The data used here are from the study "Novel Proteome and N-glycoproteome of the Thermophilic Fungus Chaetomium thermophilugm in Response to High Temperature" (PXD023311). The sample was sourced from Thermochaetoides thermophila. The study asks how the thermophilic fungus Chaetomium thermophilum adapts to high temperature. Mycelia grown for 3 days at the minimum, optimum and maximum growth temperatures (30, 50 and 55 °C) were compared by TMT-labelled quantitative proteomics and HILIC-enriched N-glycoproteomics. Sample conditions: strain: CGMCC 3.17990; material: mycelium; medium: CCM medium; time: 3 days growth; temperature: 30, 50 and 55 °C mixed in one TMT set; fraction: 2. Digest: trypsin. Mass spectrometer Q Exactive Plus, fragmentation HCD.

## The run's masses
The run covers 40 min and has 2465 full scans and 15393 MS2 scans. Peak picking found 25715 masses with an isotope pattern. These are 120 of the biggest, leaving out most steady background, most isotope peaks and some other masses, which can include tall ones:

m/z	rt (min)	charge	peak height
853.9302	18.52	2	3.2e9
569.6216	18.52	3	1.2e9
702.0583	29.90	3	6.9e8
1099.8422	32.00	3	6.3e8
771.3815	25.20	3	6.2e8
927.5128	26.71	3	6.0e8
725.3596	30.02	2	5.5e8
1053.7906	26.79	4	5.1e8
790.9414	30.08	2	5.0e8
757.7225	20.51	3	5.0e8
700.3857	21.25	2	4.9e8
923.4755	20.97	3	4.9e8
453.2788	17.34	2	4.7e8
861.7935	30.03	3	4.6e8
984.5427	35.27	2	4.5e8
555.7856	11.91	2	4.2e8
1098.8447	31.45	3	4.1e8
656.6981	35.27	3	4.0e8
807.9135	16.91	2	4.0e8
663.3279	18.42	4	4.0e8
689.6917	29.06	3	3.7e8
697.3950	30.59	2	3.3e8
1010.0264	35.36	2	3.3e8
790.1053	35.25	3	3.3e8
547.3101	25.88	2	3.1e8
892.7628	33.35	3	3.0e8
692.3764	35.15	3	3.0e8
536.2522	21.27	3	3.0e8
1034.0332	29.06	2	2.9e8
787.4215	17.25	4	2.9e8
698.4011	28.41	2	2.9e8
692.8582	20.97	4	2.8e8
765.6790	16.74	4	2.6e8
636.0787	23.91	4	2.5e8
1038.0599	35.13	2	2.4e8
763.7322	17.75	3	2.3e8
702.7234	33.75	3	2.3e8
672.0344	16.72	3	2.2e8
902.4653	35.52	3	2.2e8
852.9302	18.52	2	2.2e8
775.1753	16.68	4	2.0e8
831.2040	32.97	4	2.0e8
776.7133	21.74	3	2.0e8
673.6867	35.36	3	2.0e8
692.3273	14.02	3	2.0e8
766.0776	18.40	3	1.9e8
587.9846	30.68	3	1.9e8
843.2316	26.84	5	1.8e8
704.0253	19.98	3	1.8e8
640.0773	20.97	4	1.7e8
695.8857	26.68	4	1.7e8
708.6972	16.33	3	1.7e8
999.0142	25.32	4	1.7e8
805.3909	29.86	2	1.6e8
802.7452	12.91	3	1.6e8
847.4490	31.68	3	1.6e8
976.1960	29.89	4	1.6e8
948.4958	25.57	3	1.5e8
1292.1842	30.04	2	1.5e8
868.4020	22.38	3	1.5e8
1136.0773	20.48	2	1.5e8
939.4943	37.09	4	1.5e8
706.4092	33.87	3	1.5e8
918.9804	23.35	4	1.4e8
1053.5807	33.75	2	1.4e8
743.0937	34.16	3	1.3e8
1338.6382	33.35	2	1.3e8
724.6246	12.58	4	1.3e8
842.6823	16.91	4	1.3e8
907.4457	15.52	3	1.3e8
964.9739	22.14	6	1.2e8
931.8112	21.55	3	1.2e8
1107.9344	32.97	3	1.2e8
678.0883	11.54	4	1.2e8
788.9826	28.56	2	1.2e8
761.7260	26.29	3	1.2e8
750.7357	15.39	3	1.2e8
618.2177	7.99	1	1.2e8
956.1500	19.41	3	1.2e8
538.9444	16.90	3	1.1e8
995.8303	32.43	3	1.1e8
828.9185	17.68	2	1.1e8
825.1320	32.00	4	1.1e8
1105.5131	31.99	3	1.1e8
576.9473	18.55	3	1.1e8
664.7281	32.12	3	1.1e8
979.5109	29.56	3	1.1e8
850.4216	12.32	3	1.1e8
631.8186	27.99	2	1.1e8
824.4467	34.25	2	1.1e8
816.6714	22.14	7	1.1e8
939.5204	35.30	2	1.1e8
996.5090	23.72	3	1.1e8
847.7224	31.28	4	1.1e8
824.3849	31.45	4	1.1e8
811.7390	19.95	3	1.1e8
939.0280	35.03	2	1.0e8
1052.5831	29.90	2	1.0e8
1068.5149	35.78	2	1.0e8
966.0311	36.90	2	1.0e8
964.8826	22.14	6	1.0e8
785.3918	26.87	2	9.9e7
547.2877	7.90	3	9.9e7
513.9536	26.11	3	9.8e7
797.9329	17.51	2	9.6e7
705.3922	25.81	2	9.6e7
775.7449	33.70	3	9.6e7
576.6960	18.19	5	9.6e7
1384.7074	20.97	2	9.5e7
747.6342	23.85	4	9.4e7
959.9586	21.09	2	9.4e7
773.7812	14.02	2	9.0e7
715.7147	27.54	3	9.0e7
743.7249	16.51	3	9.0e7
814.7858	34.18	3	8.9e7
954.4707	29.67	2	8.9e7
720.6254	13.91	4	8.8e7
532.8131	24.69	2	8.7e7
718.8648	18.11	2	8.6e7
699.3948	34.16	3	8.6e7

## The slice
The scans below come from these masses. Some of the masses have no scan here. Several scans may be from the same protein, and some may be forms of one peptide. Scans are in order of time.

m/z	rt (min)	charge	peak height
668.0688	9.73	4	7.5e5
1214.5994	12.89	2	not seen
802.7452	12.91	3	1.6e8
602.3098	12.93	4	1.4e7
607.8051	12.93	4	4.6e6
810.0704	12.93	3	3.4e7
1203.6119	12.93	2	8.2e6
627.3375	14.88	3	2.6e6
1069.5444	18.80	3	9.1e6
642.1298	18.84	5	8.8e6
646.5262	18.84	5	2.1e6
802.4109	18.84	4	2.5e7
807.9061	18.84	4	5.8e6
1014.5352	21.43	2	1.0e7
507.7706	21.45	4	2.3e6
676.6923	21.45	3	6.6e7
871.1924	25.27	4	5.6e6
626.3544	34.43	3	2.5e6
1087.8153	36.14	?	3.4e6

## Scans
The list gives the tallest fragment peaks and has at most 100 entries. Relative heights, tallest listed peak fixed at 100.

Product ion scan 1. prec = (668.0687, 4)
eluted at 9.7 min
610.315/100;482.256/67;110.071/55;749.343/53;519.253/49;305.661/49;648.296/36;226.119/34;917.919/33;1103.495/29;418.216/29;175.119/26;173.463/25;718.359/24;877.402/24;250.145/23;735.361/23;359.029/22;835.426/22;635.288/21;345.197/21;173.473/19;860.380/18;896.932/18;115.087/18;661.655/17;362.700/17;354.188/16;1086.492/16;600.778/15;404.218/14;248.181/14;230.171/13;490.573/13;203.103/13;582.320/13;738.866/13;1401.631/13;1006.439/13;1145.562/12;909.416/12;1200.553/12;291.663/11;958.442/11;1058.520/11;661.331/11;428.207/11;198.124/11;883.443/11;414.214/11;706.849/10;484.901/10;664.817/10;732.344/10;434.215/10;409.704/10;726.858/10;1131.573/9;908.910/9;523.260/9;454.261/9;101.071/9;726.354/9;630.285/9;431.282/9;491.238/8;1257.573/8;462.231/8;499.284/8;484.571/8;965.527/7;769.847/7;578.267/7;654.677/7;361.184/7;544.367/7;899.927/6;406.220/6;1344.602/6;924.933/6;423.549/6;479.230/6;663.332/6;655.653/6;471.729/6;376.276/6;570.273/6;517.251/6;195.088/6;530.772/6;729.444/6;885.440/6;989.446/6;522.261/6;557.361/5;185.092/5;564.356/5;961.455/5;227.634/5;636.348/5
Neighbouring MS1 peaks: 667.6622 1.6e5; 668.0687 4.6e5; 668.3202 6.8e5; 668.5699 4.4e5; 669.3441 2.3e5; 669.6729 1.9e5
Possible peptides: {"(+229.16)-DHQPQPAGAHGSGPPEQTEGTADR": "99%"}
From: Oligopeptide transporter-like protein (CTHT_0038240, G0S8B4, Chaetomium thermophilum)
Matched peaks:
imm Q 101.071
imm H 110.071
y1+ 175.119
int. HG 195.088
int. QP-CO 198.124
int. QP 226.119
tag ion 230.171
b3++ 305.661
b1+ 345.197
b4++ 354.188
y3+ 361.184
b5-NH3++ 409.704
b5++ 418.216
b10+++ 423.549
int. PAGAH 434.215
a2+ 454.261
y4+ 462.231
b2+ 482.256
b13+++ 490.573
int. HQPQ 491.238
y5+ 519.253
b8-NH3++ 522.261
b8++ 530.772
a3+ 582.320
y11++ 600.778
b3+ 610.315
y6-H2O+ 630.285
y6+ 648.296
b11++ 663.332
b12++ 706.849
b13-H2O++ 726.354
b13-H2O++ 13C 726.858
b13++ 735.361
y7+ 749.343
y15++ 769.847
b5+ 835.426
y8-NH3+ 860.380
y8+ 877.402
b16++ 896.932
y19-H2O++ 908.910
y19-H2O++ 13C 909.416
y19++ 917.919
y9+ 1006.439
y10+ 1103.495
b9+ 1131.573
y11+ 1200.553
y12+ 1257.573
y13+ 1344.602
y14+ 1401.631

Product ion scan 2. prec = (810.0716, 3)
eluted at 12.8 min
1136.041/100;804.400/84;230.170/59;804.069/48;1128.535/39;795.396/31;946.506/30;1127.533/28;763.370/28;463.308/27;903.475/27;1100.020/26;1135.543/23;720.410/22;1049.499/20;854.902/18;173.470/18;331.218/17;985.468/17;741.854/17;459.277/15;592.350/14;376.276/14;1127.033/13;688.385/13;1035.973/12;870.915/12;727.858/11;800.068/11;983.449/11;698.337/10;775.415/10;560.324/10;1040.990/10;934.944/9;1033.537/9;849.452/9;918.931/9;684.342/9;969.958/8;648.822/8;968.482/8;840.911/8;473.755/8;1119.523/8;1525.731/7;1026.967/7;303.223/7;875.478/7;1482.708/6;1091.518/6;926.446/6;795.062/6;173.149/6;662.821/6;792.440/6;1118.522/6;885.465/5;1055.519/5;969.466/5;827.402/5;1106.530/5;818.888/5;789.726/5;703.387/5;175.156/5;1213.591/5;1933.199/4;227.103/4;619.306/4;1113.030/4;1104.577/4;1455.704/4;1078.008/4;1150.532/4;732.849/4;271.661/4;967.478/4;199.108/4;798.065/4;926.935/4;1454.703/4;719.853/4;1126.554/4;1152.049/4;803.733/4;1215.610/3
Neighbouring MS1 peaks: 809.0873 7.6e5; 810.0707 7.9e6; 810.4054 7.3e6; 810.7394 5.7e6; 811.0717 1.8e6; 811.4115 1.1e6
Possible peptides: no reliable match

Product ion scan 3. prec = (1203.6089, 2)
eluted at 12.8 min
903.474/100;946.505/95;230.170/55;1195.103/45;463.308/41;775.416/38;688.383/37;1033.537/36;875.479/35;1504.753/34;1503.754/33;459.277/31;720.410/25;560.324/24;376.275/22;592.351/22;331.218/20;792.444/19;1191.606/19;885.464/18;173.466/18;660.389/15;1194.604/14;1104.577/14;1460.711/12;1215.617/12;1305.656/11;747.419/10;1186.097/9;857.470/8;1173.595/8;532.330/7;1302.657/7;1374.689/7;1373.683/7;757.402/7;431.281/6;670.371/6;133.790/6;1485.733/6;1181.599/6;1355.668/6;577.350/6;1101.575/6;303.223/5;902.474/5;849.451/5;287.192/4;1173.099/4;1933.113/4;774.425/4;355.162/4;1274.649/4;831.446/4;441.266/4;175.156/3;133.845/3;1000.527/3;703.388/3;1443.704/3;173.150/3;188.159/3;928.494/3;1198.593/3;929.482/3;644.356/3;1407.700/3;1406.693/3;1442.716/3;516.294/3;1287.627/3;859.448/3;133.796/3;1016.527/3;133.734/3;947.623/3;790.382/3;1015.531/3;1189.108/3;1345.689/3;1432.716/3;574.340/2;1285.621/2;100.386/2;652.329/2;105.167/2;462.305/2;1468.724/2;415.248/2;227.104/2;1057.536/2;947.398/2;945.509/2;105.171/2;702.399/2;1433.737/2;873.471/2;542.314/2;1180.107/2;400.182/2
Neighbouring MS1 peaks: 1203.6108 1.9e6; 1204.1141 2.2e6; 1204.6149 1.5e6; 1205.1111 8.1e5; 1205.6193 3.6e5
Possible peptides: {"(+229.16)-TQTQSQPTNSASPEQESK(+229.16)": "99%"}
From: Cytochrome oxidase c assembly-domain-containing protein (CTHT_0044980, G0S990, Chaetomium thermophilum)
Matched peaks:
int. PE 227.104
tag ion 230.170
a1+ 303.223
b1+ 331.218
int. PEQ 355.162
y1+ 376.275
int. PTNS 400.182
a2+ 431.281
b2-H2O+ 441.266
b2+ 459.277
y2+ 463.308
a3+ 532.330
b3-H2O+ 542.314
b3+ 560.324
y3-H2O+ 574.340
y3+ 592.351
a4+ 660.389
b4-H2O+ 670.371
b4+ 688.383
y4-H2O+ 702.399
y4-NH3+ 703.388
y4+ 720.410
a5+ 747.419
b5-H2O+ 757.402
b5+ 775.416
y5-H2O+ 831.446
y5+ 849.451
a6+ 875.479
b6-H2O+ 885.464
b6+ 903.474
y6-H2O+ 928.494
y6-NH3+ 929.482
y6+ 946.505
b7+ 1000.527
y7-H2O+ 1015.531
y7-H2O+ 13C 1016.527
y7+ 1033.537
b8+ 1101.575
y8+ 1104.577
y9-H2O+ 1173.595
y9+ 1191.606
p-H2O++ 1194.604
p-NH3++ 1195.103
b9-NH3+ 1198.593
b9+ 1215.617
a10+ 1274.649
b10-NH3+ 1285.621
y10-H2O+ 1287.627
b10+ 1302.657
y10+ 1305.656
a11+ 1345.689
b11-H2O+ 1355.668
b11+ 1373.683
b11+ 13C 1374.689
y11+ 1406.693
y11+ 13C 1407.700
a12+ 1432.716
b12-H2O+ 1442.716
b12-NH3+ 1443.704
b12+ 1460.711
y12-H2O+ 1485.733
y12+ 1503.754
y12+ 13C 1504.753

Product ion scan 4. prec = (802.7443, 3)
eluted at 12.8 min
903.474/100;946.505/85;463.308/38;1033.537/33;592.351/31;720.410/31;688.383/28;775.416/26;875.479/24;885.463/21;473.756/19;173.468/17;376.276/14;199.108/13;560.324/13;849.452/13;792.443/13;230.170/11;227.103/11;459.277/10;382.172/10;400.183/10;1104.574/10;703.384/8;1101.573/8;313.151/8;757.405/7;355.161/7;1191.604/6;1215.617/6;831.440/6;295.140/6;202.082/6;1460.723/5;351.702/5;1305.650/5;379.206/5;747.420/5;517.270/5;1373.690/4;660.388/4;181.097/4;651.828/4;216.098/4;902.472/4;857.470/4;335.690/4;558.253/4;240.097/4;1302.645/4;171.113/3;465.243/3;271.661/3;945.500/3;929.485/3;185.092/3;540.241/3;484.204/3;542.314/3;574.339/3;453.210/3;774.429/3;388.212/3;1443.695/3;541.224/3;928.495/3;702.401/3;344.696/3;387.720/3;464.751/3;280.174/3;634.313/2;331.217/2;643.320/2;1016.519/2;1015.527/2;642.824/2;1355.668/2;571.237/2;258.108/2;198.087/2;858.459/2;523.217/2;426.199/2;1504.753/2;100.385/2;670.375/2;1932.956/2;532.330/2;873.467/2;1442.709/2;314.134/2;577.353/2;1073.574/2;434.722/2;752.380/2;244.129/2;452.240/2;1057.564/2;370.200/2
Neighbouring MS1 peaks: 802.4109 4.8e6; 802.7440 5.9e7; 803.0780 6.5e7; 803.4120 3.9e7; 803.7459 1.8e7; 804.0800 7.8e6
Same neutral mass as scan 3, at another charge and at about the same time. Shared peaks include scan 3's y3+, y4+, y5+, y6+, y7+, y8+, y9+ and y10+.
Possible peptides: {"(+229.16)-TQTQSQPTNSASPEQESK(+229.16)": "99%"}
From: Cytochrome oxidase c assembly-domain-containing protein (CTHT_0044980, G0S990, Chaetomium thermophilum)
Matched peaks:
int. PT-CO 171.113
int. PT-H2O 181.097
int. SP 185.092
int. QS-H2O 198.087
int. PT 199.108
int. NS 202.082
int. QS 216.098
int. PE 227.103
tag ion 230.170
int. EQ-H2O 240.097
int. EQ 258.108
int. SQP-H2O 295.140
int. SQP 313.151
int. SPE 314.134
b1+ 331.217
y4-H2O++ 351.702
int. PEQ 355.161
y1+ 376.276
int. PTNS 400.183
b2+ 459.277
y2+ 463.308
y6-H2O++ 464.751
y6-NH3++ 465.243
y6++ 473.756
int. PEQE 484.204
y7++ 517.270
a3+ 532.330
b3-H2O+ 542.314
int. PTNSAS 558.253
b3+ 560.324
int. PEQES 571.237
y3-H2O+ 574.339
y3+ 592.351
a4+ 660.388
b4-H2O+ 670.375
b4+ 688.383
y4-H2O+ 702.401
y4-NH3+ 703.384
y4+ 720.410
a5+ 747.420
y12++ 752.380
b5-H2O+ 757.405
b5+ 775.416
y5-H2O+ 831.440
y5+ 849.452
a6+ 875.479
b6-H2O+ 885.463
b6+ 903.474
y6-H2O+ 928.495
y6-NH3+ 929.485
y6+ 946.505
y7-H2O+ 1015.527
y7-NH3+ 1016.519
y7+ 1033.537
a8+ 1073.574
b8+ 1101.573
y8+ 1104.574
y9+ 1191.604
b9+ 1215.617
b10+ 1302.645
y10+ 1305.650
b11-H2O+ 1355.668
b11+ 1373.690
b12-H2O+ 1442.709
b12-NH3+ 1443.695
b12+ 1460.723

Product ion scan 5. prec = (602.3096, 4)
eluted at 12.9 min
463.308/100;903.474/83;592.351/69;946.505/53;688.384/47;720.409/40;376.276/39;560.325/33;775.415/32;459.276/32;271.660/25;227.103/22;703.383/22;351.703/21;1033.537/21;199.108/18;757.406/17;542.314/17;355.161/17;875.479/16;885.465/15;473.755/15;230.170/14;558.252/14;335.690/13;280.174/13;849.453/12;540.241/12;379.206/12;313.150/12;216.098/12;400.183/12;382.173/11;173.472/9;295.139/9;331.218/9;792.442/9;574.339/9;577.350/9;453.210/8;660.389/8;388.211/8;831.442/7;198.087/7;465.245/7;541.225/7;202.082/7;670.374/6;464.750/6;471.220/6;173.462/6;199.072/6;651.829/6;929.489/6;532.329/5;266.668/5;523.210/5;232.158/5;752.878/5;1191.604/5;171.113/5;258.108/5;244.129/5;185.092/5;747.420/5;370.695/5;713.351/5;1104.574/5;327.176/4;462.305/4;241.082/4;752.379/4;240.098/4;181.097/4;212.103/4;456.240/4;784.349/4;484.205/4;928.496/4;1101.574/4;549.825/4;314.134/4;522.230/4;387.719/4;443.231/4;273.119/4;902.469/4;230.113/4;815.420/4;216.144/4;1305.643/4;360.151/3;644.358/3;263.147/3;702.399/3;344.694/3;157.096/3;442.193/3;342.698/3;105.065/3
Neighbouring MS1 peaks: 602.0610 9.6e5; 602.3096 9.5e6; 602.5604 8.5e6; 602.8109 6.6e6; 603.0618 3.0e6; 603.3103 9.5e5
The same neutral mass as scan 4, in a different charge state and at about the same time. Shared peaks include scan 4's y5+, y6+, y6++, y7+, y8+, y9+, y10+ and y12++.
Possible peptides: {"(+229.16)-TQTQSQPTNSASPEQESK(+229.16)": "99%"}
From: Cytochrome oxidase c assembly-domain-containing protein (CTHT_0044980, G0S990, Chaetomium thermophilum)
Matched peaks:
int. SP-CO 157.096
int. PT-CO 171.113
int. PT-H2O 181.097
int. SP 185.092
int. QS-H2O 198.087
int. PT 199.108
int. NS 202.082
int. QT-H2O 212.103
int. QS 216.098
int. PE 227.103
int. QT 230.113
tag ion 230.170
y2++ 232.158
int. EQ-H2O 240.098
int. EQ 258.108
int. NSA 273.119
int. SQP-H2O 295.139
int. SQP 313.150
int. SPE 314.134
b1+ 331.218
y4-H2O++ 351.703
int. PEQ 355.161
int. NSAS 360.151
y1+ 376.276
int. PTNS 400.183
int. SPEQ 442.193
b2+ 459.276
y2+ 463.308
y6-H2O++ 464.750
y6-NH3++ 465.245
int. PTNSA 471.220
y6++ 473.755
int. PEQE 484.205
a3+ 532.329
b3-H2O+ 542.314
int. PTNSAS 558.252
b3+ 560.325
y3-H2O+ 574.339
y3+ 592.351
a4+ 660.389
b4-H2O+ 670.374
b4+ 688.384
y4-H2O+ 702.399
y4-NH3+ 703.383
y4+ 720.409
a5+ 747.420
y12++ 752.379
y12++ 13C 752.878
b5-H2O+ 757.406
b5+ 775.415
y5-H2O+ 831.442
y5+ 849.453
a6+ 875.479
b6-H2O+ 885.465
b6+ 903.474
y6-H2O+ 928.496
y6+ 946.505
y7+ 1033.537
b8+ 1101.574
y8+ 1104.574
y9+ 1191.604
y10+ 1305.643

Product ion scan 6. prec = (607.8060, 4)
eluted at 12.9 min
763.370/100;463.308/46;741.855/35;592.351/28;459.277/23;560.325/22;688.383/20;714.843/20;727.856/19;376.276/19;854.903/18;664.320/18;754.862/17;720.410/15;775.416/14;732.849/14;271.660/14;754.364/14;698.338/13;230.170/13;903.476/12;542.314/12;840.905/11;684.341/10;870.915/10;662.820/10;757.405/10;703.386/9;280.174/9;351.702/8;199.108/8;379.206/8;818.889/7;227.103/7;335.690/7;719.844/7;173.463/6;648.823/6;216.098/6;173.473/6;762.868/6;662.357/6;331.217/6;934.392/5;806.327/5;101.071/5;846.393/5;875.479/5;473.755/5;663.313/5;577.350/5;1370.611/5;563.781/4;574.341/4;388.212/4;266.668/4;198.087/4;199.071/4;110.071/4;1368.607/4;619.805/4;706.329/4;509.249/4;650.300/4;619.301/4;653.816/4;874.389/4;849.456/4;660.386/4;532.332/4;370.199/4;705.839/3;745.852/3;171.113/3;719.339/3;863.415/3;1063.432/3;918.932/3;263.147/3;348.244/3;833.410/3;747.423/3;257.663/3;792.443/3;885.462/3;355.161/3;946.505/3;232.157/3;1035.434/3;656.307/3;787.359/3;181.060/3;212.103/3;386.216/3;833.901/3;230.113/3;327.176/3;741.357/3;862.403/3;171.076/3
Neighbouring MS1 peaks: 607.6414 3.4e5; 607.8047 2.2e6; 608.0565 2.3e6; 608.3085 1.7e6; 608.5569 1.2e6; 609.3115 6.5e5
Possible peptides: none found

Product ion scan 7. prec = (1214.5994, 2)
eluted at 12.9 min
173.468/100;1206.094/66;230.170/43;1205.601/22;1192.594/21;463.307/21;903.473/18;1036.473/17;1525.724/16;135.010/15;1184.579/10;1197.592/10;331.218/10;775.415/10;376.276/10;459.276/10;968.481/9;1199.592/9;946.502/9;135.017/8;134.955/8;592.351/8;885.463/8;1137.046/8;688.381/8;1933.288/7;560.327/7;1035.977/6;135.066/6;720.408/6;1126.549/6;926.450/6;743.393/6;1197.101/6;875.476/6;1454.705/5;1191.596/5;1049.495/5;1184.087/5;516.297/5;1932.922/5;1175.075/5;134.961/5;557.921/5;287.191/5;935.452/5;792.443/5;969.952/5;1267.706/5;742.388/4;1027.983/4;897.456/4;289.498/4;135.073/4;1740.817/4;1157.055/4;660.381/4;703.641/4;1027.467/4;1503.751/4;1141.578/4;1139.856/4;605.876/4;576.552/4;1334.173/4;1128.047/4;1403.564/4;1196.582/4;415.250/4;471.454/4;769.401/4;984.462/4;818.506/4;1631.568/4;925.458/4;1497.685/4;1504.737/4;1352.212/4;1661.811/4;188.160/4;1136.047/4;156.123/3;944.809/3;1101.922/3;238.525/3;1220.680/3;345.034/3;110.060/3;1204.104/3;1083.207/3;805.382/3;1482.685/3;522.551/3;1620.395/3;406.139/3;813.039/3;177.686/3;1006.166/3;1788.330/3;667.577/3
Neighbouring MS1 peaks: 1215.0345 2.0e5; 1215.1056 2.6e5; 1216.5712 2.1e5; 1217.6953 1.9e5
Relative to scan 4, the neutral mass is about 21.97 Da heavier. Recurring here: scan 4's b3+, b4+, b5+, b6+, y1+, y2+, y3+ and y4+. Moved by the same mass: scan 4's y6+ to 968.481, y8+ to 1126.549.
Possible peptides: {"(+229.16)-TQTQSQPTNSASPEQESK(+229.16) with a sodium ion in place of a proton (+21.982 Da) (unlocalised)": "90%"}
From: Cytochrome oxidase c assembly-domain-containing protein (CTHT_0044980, G0S990, Chaetomium thermophilum)
Matched peaks:
tag ion 230.170
b1+ 331.218
y1+ 376.276
b2+ 459.276
y2+ 463.307
b3+ 560.327
y3+ 592.351
b4+ 688.381
y4+ 720.408
b5+ 775.415
a6+ 875.476
b6-H2O+ 885.463
b6+ 903.473
y6+ 968.481
y17++ 1049.495
y8+ 1126.549
b9-H2O+ 1197.592
p-H2O++ 1205.601
p-NH3++ 1206.094
y12+ 1525.724
y14+ 1740.817

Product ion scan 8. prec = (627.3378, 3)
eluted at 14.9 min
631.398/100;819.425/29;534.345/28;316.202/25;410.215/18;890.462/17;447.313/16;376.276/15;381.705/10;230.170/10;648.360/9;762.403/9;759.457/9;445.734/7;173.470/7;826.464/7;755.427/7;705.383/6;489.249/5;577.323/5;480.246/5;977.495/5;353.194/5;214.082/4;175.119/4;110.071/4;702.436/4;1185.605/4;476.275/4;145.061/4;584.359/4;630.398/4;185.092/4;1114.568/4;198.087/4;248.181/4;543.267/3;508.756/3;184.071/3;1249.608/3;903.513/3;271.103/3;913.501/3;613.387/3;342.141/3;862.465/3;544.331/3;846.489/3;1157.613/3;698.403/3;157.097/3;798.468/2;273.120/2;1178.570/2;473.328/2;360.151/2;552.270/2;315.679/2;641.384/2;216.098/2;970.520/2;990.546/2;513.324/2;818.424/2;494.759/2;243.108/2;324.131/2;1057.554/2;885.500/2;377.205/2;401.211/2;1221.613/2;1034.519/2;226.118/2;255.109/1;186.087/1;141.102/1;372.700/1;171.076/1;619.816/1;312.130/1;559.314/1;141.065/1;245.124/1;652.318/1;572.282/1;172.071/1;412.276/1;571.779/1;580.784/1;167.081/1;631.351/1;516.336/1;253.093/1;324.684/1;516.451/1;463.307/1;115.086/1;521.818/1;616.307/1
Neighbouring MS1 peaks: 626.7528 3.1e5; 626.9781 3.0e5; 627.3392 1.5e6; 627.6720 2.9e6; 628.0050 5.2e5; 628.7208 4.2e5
Possible peptides: {"(+229.16)-M(+15.99)VTAGGGASGSGAPSAK(+229.16)": "99%"}
From: Vacuolar protein sorting-associated protein 45 (CTHT_0023980, G0S539, Chaetomium thermophilum)
Matched peaks:
int. SG 145.061
int. PS-CO 157.097
int. PS-H2O 167.081
int. GGG 172.071
int. PS 185.092
int. AGG 186.087
int. GAS-H2O 198.087
int. GAS 216.098
int. GAP 226.118
tag ion 230.170
int. AGGG 243.108
int. GGAS 273.120
y4++ 316.202
y1+ 376.276
b1+ 377.205
b2-CH4SO+ 412.276
y2+ 447.313
b2+ 476.275
b3-CH4SO+ 513.324
y3-H2O+ 516.336
y3+ 534.345
b3-H2O+ 559.314
b3+ 577.323
b4-CH4SO+ 584.359
y4-H2O+ 613.387
y4+ 631.398
b5-CH4SO+ 641.384
b4+ 648.360
b6-CH4SO+ 698.403
y5+ 702.436
b5+ 705.383
b7-CH4SO+ 755.427
y6+ 759.457
b6+ 762.403
b7+ 819.425
b8-CH4SO+ 826.464
y7+ 846.489
a8+ 862.465
y8-H2O+ 885.500
b8+ 890.462
y8+ 903.513
b9-CH4SO+ 913.501
b10-CH4SO+ 970.520
b9+ 977.495
y9+ 990.546
b10+ 1034.519
b11-CH4SO+ 1057.554
b12-CH4SO+ 1114.568
y12-H2O+ 1157.613
b12+ 1178.570
b13-CH4SO+ 1185.605
a13+ 1221.613
b13+ 1249.608

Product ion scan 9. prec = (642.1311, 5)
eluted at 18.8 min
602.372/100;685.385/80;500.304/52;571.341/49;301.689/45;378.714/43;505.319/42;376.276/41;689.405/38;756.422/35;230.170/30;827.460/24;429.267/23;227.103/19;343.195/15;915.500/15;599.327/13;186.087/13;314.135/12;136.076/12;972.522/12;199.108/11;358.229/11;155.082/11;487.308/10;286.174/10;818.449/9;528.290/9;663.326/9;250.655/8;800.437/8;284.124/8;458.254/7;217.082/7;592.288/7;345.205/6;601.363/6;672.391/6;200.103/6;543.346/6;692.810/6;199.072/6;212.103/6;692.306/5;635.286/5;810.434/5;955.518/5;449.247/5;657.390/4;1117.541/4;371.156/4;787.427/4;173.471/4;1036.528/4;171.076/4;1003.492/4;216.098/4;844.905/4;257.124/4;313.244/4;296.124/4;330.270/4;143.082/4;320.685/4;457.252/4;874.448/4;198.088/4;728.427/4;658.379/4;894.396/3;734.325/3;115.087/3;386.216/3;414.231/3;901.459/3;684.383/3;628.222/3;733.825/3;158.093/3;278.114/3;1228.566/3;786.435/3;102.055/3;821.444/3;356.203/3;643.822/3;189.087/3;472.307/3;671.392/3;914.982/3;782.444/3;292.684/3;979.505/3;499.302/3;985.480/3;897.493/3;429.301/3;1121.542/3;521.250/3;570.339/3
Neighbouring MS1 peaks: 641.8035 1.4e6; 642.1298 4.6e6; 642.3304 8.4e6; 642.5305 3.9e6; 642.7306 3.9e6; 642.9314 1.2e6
Possible peptides: {"(+229.16)-QAAANAAQSEDNAK(+229.16)ENYGPESPEK(+229.16)": "99%"}
From: Probable aspartate--tRNA ligase, cytoplasmic (CTHT_0014660, G0S1S7, Chaetomium thermophilum)
Matched peaks:
imm E 102.055
int. AA-CO 115.087
imm Y 136.076
int. AA 143.082
int. GP 155.082
int. AN-CO 158.093
int. AN 186.087
int. SE-CO 189.087
int. QS-H2O 198.088
int. SE-H2O 199.072
int. PE-CO 199.108
int. AQ 200.103
int. QS 216.098
int. SE 217.082
int. PE 227.103
tag ion 230.170
int. AAN 257.124
int. NY 278.114
int. GPE 284.124
y3-H2O++ 292.684
int. PES-H2O 296.124
y3++ 301.689
int. PES 314.135
y4++ 345.205
b1+ 358.229
int. GPES 371.156
y1+ 376.276
b2+ 429.267
int. AK(+229.16) 429.301
y6-H2O++ 449.247
y6++ 458.254
a3+ 472.307
y2-H2O+ 487.308
b3+ 500.304
y2+ 505.319
a4+ 543.346
b4+ 571.341
y3+ 602.372
a5+ 657.390
y4-H2O+ 671.392
int. NAK(+229.16)E 672.391
b5+ 685.385
y4+ 689.405
a6+ 728.427
b6+ 756.422
y5-H2O+ 800.437
b7-NH3+ 810.434
y5+ 818.449
b7+ 827.460
y6-H2O+ 897.493
b14++ 914.982
y6+ 915.500
b8+ 955.518
y7+ 972.522
b15++ 979.505
b16++ 1036.528

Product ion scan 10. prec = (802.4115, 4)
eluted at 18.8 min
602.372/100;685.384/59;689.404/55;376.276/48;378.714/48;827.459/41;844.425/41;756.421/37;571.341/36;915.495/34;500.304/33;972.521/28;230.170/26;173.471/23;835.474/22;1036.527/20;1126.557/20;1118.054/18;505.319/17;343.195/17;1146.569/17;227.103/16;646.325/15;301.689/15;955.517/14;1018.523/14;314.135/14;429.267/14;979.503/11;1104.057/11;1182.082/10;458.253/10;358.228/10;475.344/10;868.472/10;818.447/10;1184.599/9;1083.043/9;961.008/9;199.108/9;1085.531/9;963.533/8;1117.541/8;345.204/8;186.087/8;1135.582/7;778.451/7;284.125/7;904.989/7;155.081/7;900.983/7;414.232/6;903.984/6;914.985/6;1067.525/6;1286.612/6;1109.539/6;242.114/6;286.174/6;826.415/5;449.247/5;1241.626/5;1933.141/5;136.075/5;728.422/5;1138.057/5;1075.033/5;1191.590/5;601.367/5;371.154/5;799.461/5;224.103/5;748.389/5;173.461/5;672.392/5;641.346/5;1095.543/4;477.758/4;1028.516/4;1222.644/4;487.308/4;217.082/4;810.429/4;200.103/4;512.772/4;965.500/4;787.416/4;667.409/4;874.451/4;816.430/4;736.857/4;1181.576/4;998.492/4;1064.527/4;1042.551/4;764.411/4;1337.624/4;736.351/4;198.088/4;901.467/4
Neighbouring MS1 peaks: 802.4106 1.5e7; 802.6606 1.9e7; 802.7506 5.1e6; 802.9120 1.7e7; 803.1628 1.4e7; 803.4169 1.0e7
Same neutral mass as scan 9, in a different charge state and at about the same time. The peaks in common include scan 9's y3+, y3++, y4+, y4++, y5+, y6+, y6++ and y7+.
Possible peptides: {"(+229.16)-QAAANAAQSEDNAK(+229.16)ENYGPESPEK(+229.16)": "99%"}
From: Probable aspartate--tRNA ligase, cytoplasmic (CTHT_0014660, G0S1S7, Chaetomium thermophilum)
Matched peaks:
imm Y 136.075
int. GP 155.081
int. AN 186.087
int. PE-CO 199.108
int. AQ 200.103
int. SE 217.082
int. PE 227.103
tag ion 230.170
int. GPE 284.125
y3++ 301.689
int. PES 314.135
y4++ 345.204
b1+ 358.228
int. GPES 371.154
y1+ 376.276
b2+ 429.267
y6-H2O++ 449.247
y6++ 458.253
y7-H2O++ 477.758
y2-H2O+ 487.308
b3+ 500.304
y2+ 505.319
b4+ 571.341
y3+ 602.372
int. NAK(+229.16)E 672.392
b5+ 685.384
y4+ 689.404
a6+ 728.422
b6+ 756.421
int. K(+229.16)ENY 764.411
a7+ 799.461
b7-NH3+ 810.429
y5+ 818.447
b7+ 827.459
y11++ 868.472
y12++ 903.984
b14++ 914.985
y6+ 915.495
b8+ 955.517
y13++ 961.008
y7+ 972.521
b15++ 979.503
y14++ 1018.523
b16++ 1036.527
b9+ 1042.551
y15++ 1083.043
b17-NH3++ 1109.539
b17++ 1118.054
y16++ 1126.557
y8+ 1135.582
b18-NH3++ 1138.057
b18++ 1146.569
y17-H2O++ 1181.576
y17-NH3++ 1182.082
b11+ 1286.612

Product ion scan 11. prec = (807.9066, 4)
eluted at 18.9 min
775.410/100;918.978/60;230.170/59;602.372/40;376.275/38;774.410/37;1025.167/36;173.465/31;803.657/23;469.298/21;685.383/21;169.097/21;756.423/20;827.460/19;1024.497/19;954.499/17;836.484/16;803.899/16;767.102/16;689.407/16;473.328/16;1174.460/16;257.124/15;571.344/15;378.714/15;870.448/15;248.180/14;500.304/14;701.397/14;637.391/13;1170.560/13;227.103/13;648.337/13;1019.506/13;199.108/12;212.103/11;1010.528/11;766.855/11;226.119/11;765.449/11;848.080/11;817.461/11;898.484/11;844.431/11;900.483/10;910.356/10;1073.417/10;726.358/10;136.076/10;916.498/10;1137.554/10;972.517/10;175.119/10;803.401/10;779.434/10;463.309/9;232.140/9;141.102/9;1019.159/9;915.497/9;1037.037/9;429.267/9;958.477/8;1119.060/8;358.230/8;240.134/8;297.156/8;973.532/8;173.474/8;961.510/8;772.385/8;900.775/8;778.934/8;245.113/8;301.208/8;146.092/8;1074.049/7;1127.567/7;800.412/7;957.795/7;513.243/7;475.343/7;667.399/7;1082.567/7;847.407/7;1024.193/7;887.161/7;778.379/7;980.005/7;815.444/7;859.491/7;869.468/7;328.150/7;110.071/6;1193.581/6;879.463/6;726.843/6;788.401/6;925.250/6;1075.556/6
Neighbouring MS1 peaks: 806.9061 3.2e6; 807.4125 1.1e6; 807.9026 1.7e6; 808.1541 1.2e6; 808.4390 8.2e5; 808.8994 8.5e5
Compared with scan 9, this peptide measures about 21.98 Da heavier. Recurring here: that scan's b5+, b6+, b7+, y1+, y3+, y4+, y6+ and y7+.
Possible peptides: {"(+229.16)-QAAANAAQSEDNAK(+229.16)ENYGPESPEK(+229.16) and a sodium ion in place of a proton (+21.982 Da), position not fixed by the fragments": "90%"}
From: Probable aspartate--tRNA ligase, cytoplasmic (CTHT_0014660, G0S1S7, Chaetomium thermophilum)
Matched peaks:
imm Y 136.076
tag ion 230.170
int. AAN 257.124
b1+ 358.230
y1+ 376.275
b2+ 429.267
b3+ 500.304
b4+ 571.344
y3+ 602.372
b5+ 685.383
y4+ 689.407
b6+ 756.423
p-H2O++++ 803.401
p-NH3++++ 803.657
b7+ 827.460
y6-NH3+ 898.484
y6+ 915.497
y6+ 13C 916.498
y7-H2O+ 954.499
y23+++ 957.795
y7+ 972.517
y16++ 1137.554
b10+ 1193.581

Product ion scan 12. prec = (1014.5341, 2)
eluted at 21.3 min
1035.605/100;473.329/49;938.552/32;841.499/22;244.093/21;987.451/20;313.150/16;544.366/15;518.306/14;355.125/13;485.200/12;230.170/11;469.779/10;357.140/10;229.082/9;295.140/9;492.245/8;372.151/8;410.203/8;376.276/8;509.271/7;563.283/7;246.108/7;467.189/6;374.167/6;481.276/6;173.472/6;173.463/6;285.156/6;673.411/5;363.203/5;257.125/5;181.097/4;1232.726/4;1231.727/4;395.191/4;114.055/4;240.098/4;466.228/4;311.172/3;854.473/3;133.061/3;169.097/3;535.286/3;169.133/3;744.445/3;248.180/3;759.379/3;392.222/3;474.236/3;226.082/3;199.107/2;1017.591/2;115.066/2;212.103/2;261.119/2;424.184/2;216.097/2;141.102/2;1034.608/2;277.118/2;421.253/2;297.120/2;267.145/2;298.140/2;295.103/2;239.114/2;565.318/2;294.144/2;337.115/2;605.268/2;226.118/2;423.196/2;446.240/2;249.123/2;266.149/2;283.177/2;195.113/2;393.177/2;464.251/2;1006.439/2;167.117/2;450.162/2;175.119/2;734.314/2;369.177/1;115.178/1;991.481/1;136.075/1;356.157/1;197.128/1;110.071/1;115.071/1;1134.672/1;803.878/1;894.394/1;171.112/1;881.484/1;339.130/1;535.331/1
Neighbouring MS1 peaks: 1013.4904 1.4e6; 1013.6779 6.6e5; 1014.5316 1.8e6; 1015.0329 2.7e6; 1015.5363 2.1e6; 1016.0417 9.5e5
Possible peptides: {"(+42.01)-ADQQPTNPVPPPAEAPK(+229.16)": "99%"}
From: Probable aspartate--tRNA ligase, cytoplasmic (CTHT_0014660, G0S1S7, Chaetomium thermophilum)
Matched peaks:
b1+ 114.055
int. PA-CO 141.102
int. PP-CO 167.117
int. PA 169.097
int. PV-CO 169.133
int. PT-CO 171.112
int. PT-H2O 181.097
int. PP 195.113
int. PV 197.128
int. PT 199.107
int. NP 212.103
int. TN 216.097
int. QP 226.118
b2+ 229.082
tag ion 230.170
int. DQ 244.093
int. QQ 257.125
int. PPA 266.149
int. PTN-H2O 295.140
int. PAE 298.140
int. NPV 311.172
int. PTN 313.150
b3-H2O+ 339.130
b3+ 357.140
int. PPPA 363.203
int. PAEA 369.177
int. DQQ 372.151
y1+ 376.276
int. PPAE 395.191
int. PTNP 410.203
int. PPAEA 466.228
b4-H2O+ 467.189
y2+ 473.329
b4+ 485.200
int. PPPAE 492.245
int. PTNPV 509.271
y8++ 518.306
y3+ 544.366
int. PPPAEA 563.283
y4+ 673.411
y5+ 744.445
y6+ 841.499
b8+ 894.394
y7+ 938.552
y8-H2O+ 1017.591
y8+ 1035.605
y9+ 1134.672
y10+ 1231.727
y10+ 13C 1232.726

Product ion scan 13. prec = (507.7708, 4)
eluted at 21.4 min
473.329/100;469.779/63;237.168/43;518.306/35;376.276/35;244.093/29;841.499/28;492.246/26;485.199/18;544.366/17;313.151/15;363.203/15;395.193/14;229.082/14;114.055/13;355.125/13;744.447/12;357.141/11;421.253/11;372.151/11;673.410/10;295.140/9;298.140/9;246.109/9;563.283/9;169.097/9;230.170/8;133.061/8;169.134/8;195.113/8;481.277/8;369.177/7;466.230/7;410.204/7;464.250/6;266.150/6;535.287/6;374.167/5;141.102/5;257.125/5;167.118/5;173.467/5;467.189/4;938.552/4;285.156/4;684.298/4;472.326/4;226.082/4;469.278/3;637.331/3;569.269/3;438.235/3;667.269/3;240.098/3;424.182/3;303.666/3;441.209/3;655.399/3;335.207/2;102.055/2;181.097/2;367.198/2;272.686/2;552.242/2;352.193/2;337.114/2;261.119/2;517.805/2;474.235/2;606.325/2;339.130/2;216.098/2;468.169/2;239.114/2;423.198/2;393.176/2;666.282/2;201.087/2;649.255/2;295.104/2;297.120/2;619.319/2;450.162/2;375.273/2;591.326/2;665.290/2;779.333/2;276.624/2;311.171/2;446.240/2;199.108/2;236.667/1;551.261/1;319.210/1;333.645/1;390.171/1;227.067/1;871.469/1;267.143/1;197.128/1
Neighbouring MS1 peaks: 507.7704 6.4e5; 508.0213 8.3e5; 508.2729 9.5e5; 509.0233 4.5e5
Same neutral mass as scan 12, in a different charge state and at about the same time. Recurring here: scan 12's y1+, y2+, y3+, y4+, y5+, y6+, y7+ and y8++.
Possible peptides: {"(+42.01)-ADQQPTNPVPPPAEAPK(+229.16)": "99%"}
From: Probable aspartate--tRNA ligase, cytoplasmic (CTHT_0014660, G0S1S7, Chaetomium thermophilum)
Matched peaks:
imm E 102.055
b1+ 114.055
int. PA-CO 141.102
int. PP-CO 167.118
int. PA 169.097
int. PV-CO 169.134
int. PT-H2O 181.097
int. PP 195.113
int. PV 197.128
int. PT 199.108
a2+ 201.087
int. TN 216.098
b2+ 229.082
tag ion 230.170
y2++ 237.168
int. DQ 244.093
int. QQ 257.125
int. PPA 266.150
y3++ 272.686
int. PTN-H2O 295.140
int. PAE 298.140
int. NPV 311.171
int. PTN 313.151
b3-H2O+ 339.130
b3+ 357.141
int. PPPA 363.203
int. PAEA 369.177
int. DQQ 372.151
y1+ 376.276
int. PPAE 395.193
int. PTNP 410.204
y6++ 421.253
int. QPTN 441.209
int. PPAEA 466.230
b4-H2O+ 467.189
b4-NH3+ 468.169
y7++ 469.779
y2+ 473.329
b4+ 485.199
int. PPPAE 492.246
y8++ 518.306
y3+ 544.366
int. PPPAEA 563.283
int. PTNPVP 606.325
y4-H2O+ 655.399
b6-H2O+ 665.290
y4+ 673.410
y5+ 744.447
b7-H2O+ 779.333
y6+ 841.499
y7+ 938.552

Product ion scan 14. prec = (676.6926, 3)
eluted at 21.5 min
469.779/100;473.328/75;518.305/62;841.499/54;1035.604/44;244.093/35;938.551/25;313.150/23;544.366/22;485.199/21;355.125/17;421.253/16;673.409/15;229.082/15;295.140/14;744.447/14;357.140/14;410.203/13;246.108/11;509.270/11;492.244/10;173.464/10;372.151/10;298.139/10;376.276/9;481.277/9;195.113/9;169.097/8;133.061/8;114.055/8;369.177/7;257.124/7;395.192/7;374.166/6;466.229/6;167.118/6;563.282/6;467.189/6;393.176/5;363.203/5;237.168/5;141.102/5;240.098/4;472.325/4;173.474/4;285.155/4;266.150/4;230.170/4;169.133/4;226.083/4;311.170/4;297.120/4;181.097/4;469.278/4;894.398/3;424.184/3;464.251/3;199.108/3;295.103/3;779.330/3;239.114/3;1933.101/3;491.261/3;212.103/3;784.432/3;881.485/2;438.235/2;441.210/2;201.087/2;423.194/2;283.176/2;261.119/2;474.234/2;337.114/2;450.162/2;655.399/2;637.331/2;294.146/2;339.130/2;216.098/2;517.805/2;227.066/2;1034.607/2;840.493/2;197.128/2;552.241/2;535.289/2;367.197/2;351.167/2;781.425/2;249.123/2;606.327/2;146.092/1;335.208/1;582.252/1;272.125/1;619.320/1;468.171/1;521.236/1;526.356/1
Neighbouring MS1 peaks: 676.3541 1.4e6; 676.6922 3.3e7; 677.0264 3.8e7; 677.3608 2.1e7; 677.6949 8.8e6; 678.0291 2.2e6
Same neutral mass as scan 13, at another charge and at about the same time. The peaks in common include scan 13's y3+, y4+, y5+, y6+, y6++, y7+, y7++ and y8++.
Possible peptides: {"(+42.01)-ADQQPTNPVPPPAEAPK(+229.16)": "99%"}
From: Probable aspartate--tRNA ligase, cytoplasmic (CTHT_0014660, G0S1S7, Chaetomium thermophilum)
Matched peaks:
b1+ 114.055
int. PA-CO 141.102
int. PP-CO 167.118
int. PA 169.097
int. PV-CO 169.133
int. PT-H2O 181.097
int. PP 195.113
int. PV 197.128
int. PT 199.108
a2+ 201.087
int. NP 212.103
int. TN 216.098
b2+ 229.082
tag ion 230.170
y2++ 237.168
int. DQ 244.093
int. QQ 257.124
int. PPA 266.150
int. AEA 272.125
int. PTN-H2O 295.140
int. PAE 298.139
int. NPV 311.170
int. PTN 313.150
b3-H2O+ 339.130
b3+ 357.140
int. PPPA 363.203
int. PAEA 369.177
int. DQQ 372.151
y1+ 376.276
int. PPAE 395.192
int. PTNP 410.203
y6++ 421.253
int. QPTN 441.210
int. PPAEA 466.229
b4-H2O+ 467.189
b4-NH3+ 468.171
y7++ 469.779
y2+ 473.328
b4+ 485.199
int. PPPAE 492.244
int. PTNPV 509.270
y8++ 518.305
y3-H2O+ 526.356
y3+ 544.366
int. PPPAEA 563.282
b5+ 582.252
int. PTNPVP 606.327
y4-H2O+ 655.399
y4+ 673.409
y5+ 744.447
b7-H2O+ 779.330
y6+ 841.499
b8+ 894.398
y7+ 938.551
y8+ 1035.604

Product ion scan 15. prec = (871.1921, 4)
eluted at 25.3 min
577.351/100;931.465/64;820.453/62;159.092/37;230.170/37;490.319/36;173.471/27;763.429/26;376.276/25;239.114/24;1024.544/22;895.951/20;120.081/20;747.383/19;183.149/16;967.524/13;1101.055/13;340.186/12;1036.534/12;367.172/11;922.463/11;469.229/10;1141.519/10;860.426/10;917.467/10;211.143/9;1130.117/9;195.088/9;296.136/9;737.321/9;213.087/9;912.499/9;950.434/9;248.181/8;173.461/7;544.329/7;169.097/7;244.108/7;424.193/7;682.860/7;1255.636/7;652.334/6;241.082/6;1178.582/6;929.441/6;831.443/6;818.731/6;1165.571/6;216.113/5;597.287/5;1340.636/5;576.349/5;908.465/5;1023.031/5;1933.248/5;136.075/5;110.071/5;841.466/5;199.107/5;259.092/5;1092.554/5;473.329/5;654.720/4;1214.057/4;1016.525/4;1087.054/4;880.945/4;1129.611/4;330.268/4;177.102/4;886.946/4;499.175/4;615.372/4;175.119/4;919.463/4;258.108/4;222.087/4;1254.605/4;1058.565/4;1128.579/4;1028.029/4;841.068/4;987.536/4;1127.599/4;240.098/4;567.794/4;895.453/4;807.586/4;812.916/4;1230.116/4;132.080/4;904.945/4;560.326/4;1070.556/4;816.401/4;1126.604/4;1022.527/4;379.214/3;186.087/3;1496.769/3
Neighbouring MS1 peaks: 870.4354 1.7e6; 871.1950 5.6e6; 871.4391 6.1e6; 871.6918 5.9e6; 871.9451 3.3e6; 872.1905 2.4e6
Possible peptides: {"THGAGPTDNVGK(+229.16)EPEAAPIEEQGFGWSNK(+229.16)": "99%"}
From: Catalase-peroxidase (katG, G0SFS6, Chaetomium thermophilum)
Matched peaks:
imm H 110.071
imm F 120.081
imm W 159.092
int. AP 169.097
int. PI-CO 183.149
int. QG 186.087
int. HG 195.088
int. PT 199.107
int. PI 211.143
int. GW-CO 216.113
tag ion 230.170
b2+ 239.114
int. EQ-H2O 240.098
int. EE-H2O 241.082
int. GW 244.108
int. EQ 258.108
int. EE 259.092
b3+ 296.136
int. PIE 340.186
b4+ 367.172
y1+ 376.276
b5+ 424.193
int. PIEE 469.229
y2+ 490.319
int. GK(+229.16)E 544.329
y3-NH3+ 560.326
y8-H2O++ 567.794
y3+ 577.351
int. PIEEQ 597.287
b12++ 682.860
b8+ 737.321
b13++ 747.383
y4+ 763.429
y5+ 820.453
b15++ 860.426
b16-H2O++ 886.946
b16++ 895.951
b17-H2O++ 922.463
b17++ 931.465
b10+ 950.434
y6+ 967.524
y7+ 1024.544
b19-NH3++ 1028.029
b19++ 1036.534
b20++ 1101.055
b21++ 1165.571

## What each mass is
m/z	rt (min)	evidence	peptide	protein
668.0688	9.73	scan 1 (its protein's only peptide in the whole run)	(+229.16)-DHQPQPAGAHGSGPPEQTEGTADR	Oligopeptide transporter-like protein (G0S8B4) (rests on one peptide)
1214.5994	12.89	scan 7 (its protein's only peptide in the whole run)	(+229.16)-TQTQSQPTNSASPEQESK(+229.16) with a sodium ion in place of a proton (+21.982 Da) (unlocalised)	Cytochrome oxidase c assembly-domain-containing protein (G0S990) (rests on one peptide)
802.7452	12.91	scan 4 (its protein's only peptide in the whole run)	(+229.16)-TQTQSQPTNSASPEQESK(+229.16)	Cytochrome oxidase c assembly-domain-containing protein (G0S990) (rests on one peptide)
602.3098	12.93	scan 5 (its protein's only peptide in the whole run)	(+229.16)-TQTQSQPTNSASPEQESK(+229.16)	Cytochrome oxidase c assembly-domain-containing protein (G0S990) (rests on one peptide)
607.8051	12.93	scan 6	unlabelled	-
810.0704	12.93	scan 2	unlabelled	-
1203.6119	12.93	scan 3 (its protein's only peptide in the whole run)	(+229.16)-TQTQSQPTNSASPEQESK(+229.16)	Cytochrome oxidase c assembly-domain-containing protein (G0S990) (rests on one peptide)
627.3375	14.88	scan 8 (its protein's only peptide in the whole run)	(+229.16)-M(+15.99)VTAGGGASGSGAPSAK(+229.16)	Vacuolar protein sorting-associated protein 45 (G0S539) (rests on one peptide)
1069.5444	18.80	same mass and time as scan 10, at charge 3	(+229.16)-QAAANAAQSEDNAK(+229.16)ENYGPESPEK(+229.16)	Probable aspartate--tRNA ligase, cytoplasmic (G0S1S7)
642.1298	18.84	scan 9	(+229.16)-QAAANAAQSEDNAK(+229.16)ENYGPESPEK(+229.16)	Probable aspartate--tRNA ligase, cytoplasmic (G0S1S7)
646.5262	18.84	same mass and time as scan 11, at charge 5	(+229.16)-QAAANAAQSEDNAK(+229.16)ENYGPESPEK(+229.16) with a sodium ion in place of a proton (+21.982 Da) (unlocalised)	Probable aspartate--tRNA ligase, cytoplasmic (G0S1S7)
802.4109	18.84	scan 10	(+229.16)-QAAANAAQSEDNAK(+229.16)ENYGPESPEK(+229.16)	Probable aspartate--tRNA ligase, cytoplasmic (G0S1S7)
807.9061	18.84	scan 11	(+229.16)-QAAANAAQSEDNAK(+229.16)ENYGPESPEK(+229.16), carrying a sodium ion in place of a proton (+21.982 Da) at an undetermined site	Probable aspartate--tRNA ligase, cytoplasmic (G0S1S7)
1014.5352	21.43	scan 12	(+42.01)-ADQQPTNPVPPPAEAPK(+229.16)	Probable aspartate--tRNA ligase, cytoplasmic (G0S1S7)
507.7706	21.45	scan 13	(+42.01)-ADQQPTNPVPPPAEAPK(+229.16)	Probable aspartate--tRNA ligase, cytoplasmic (G0S1S7)
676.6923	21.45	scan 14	(+42.01)-ADQQPTNPVPPPAEAPK(+229.16)	Probable aspartate--tRNA ligase, cytoplasmic (G0S1S7)
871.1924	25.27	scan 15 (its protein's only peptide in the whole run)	THGAGPTDNVGK(+229.16)EPEAAPIEEQGFGWSNK(+229.16)	katG (rests on one peptide)
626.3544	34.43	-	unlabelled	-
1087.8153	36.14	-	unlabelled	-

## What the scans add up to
- Scans 9, 10, 11, 12, 13 and 14: 2 peptides of Probable aspartate--tRNA ligase, cytoplasmic (CTHT_0014660, G0S1S7, Chaetomium thermophilum). These scans cover residues 2-18 and 78-101 of its 598 residues.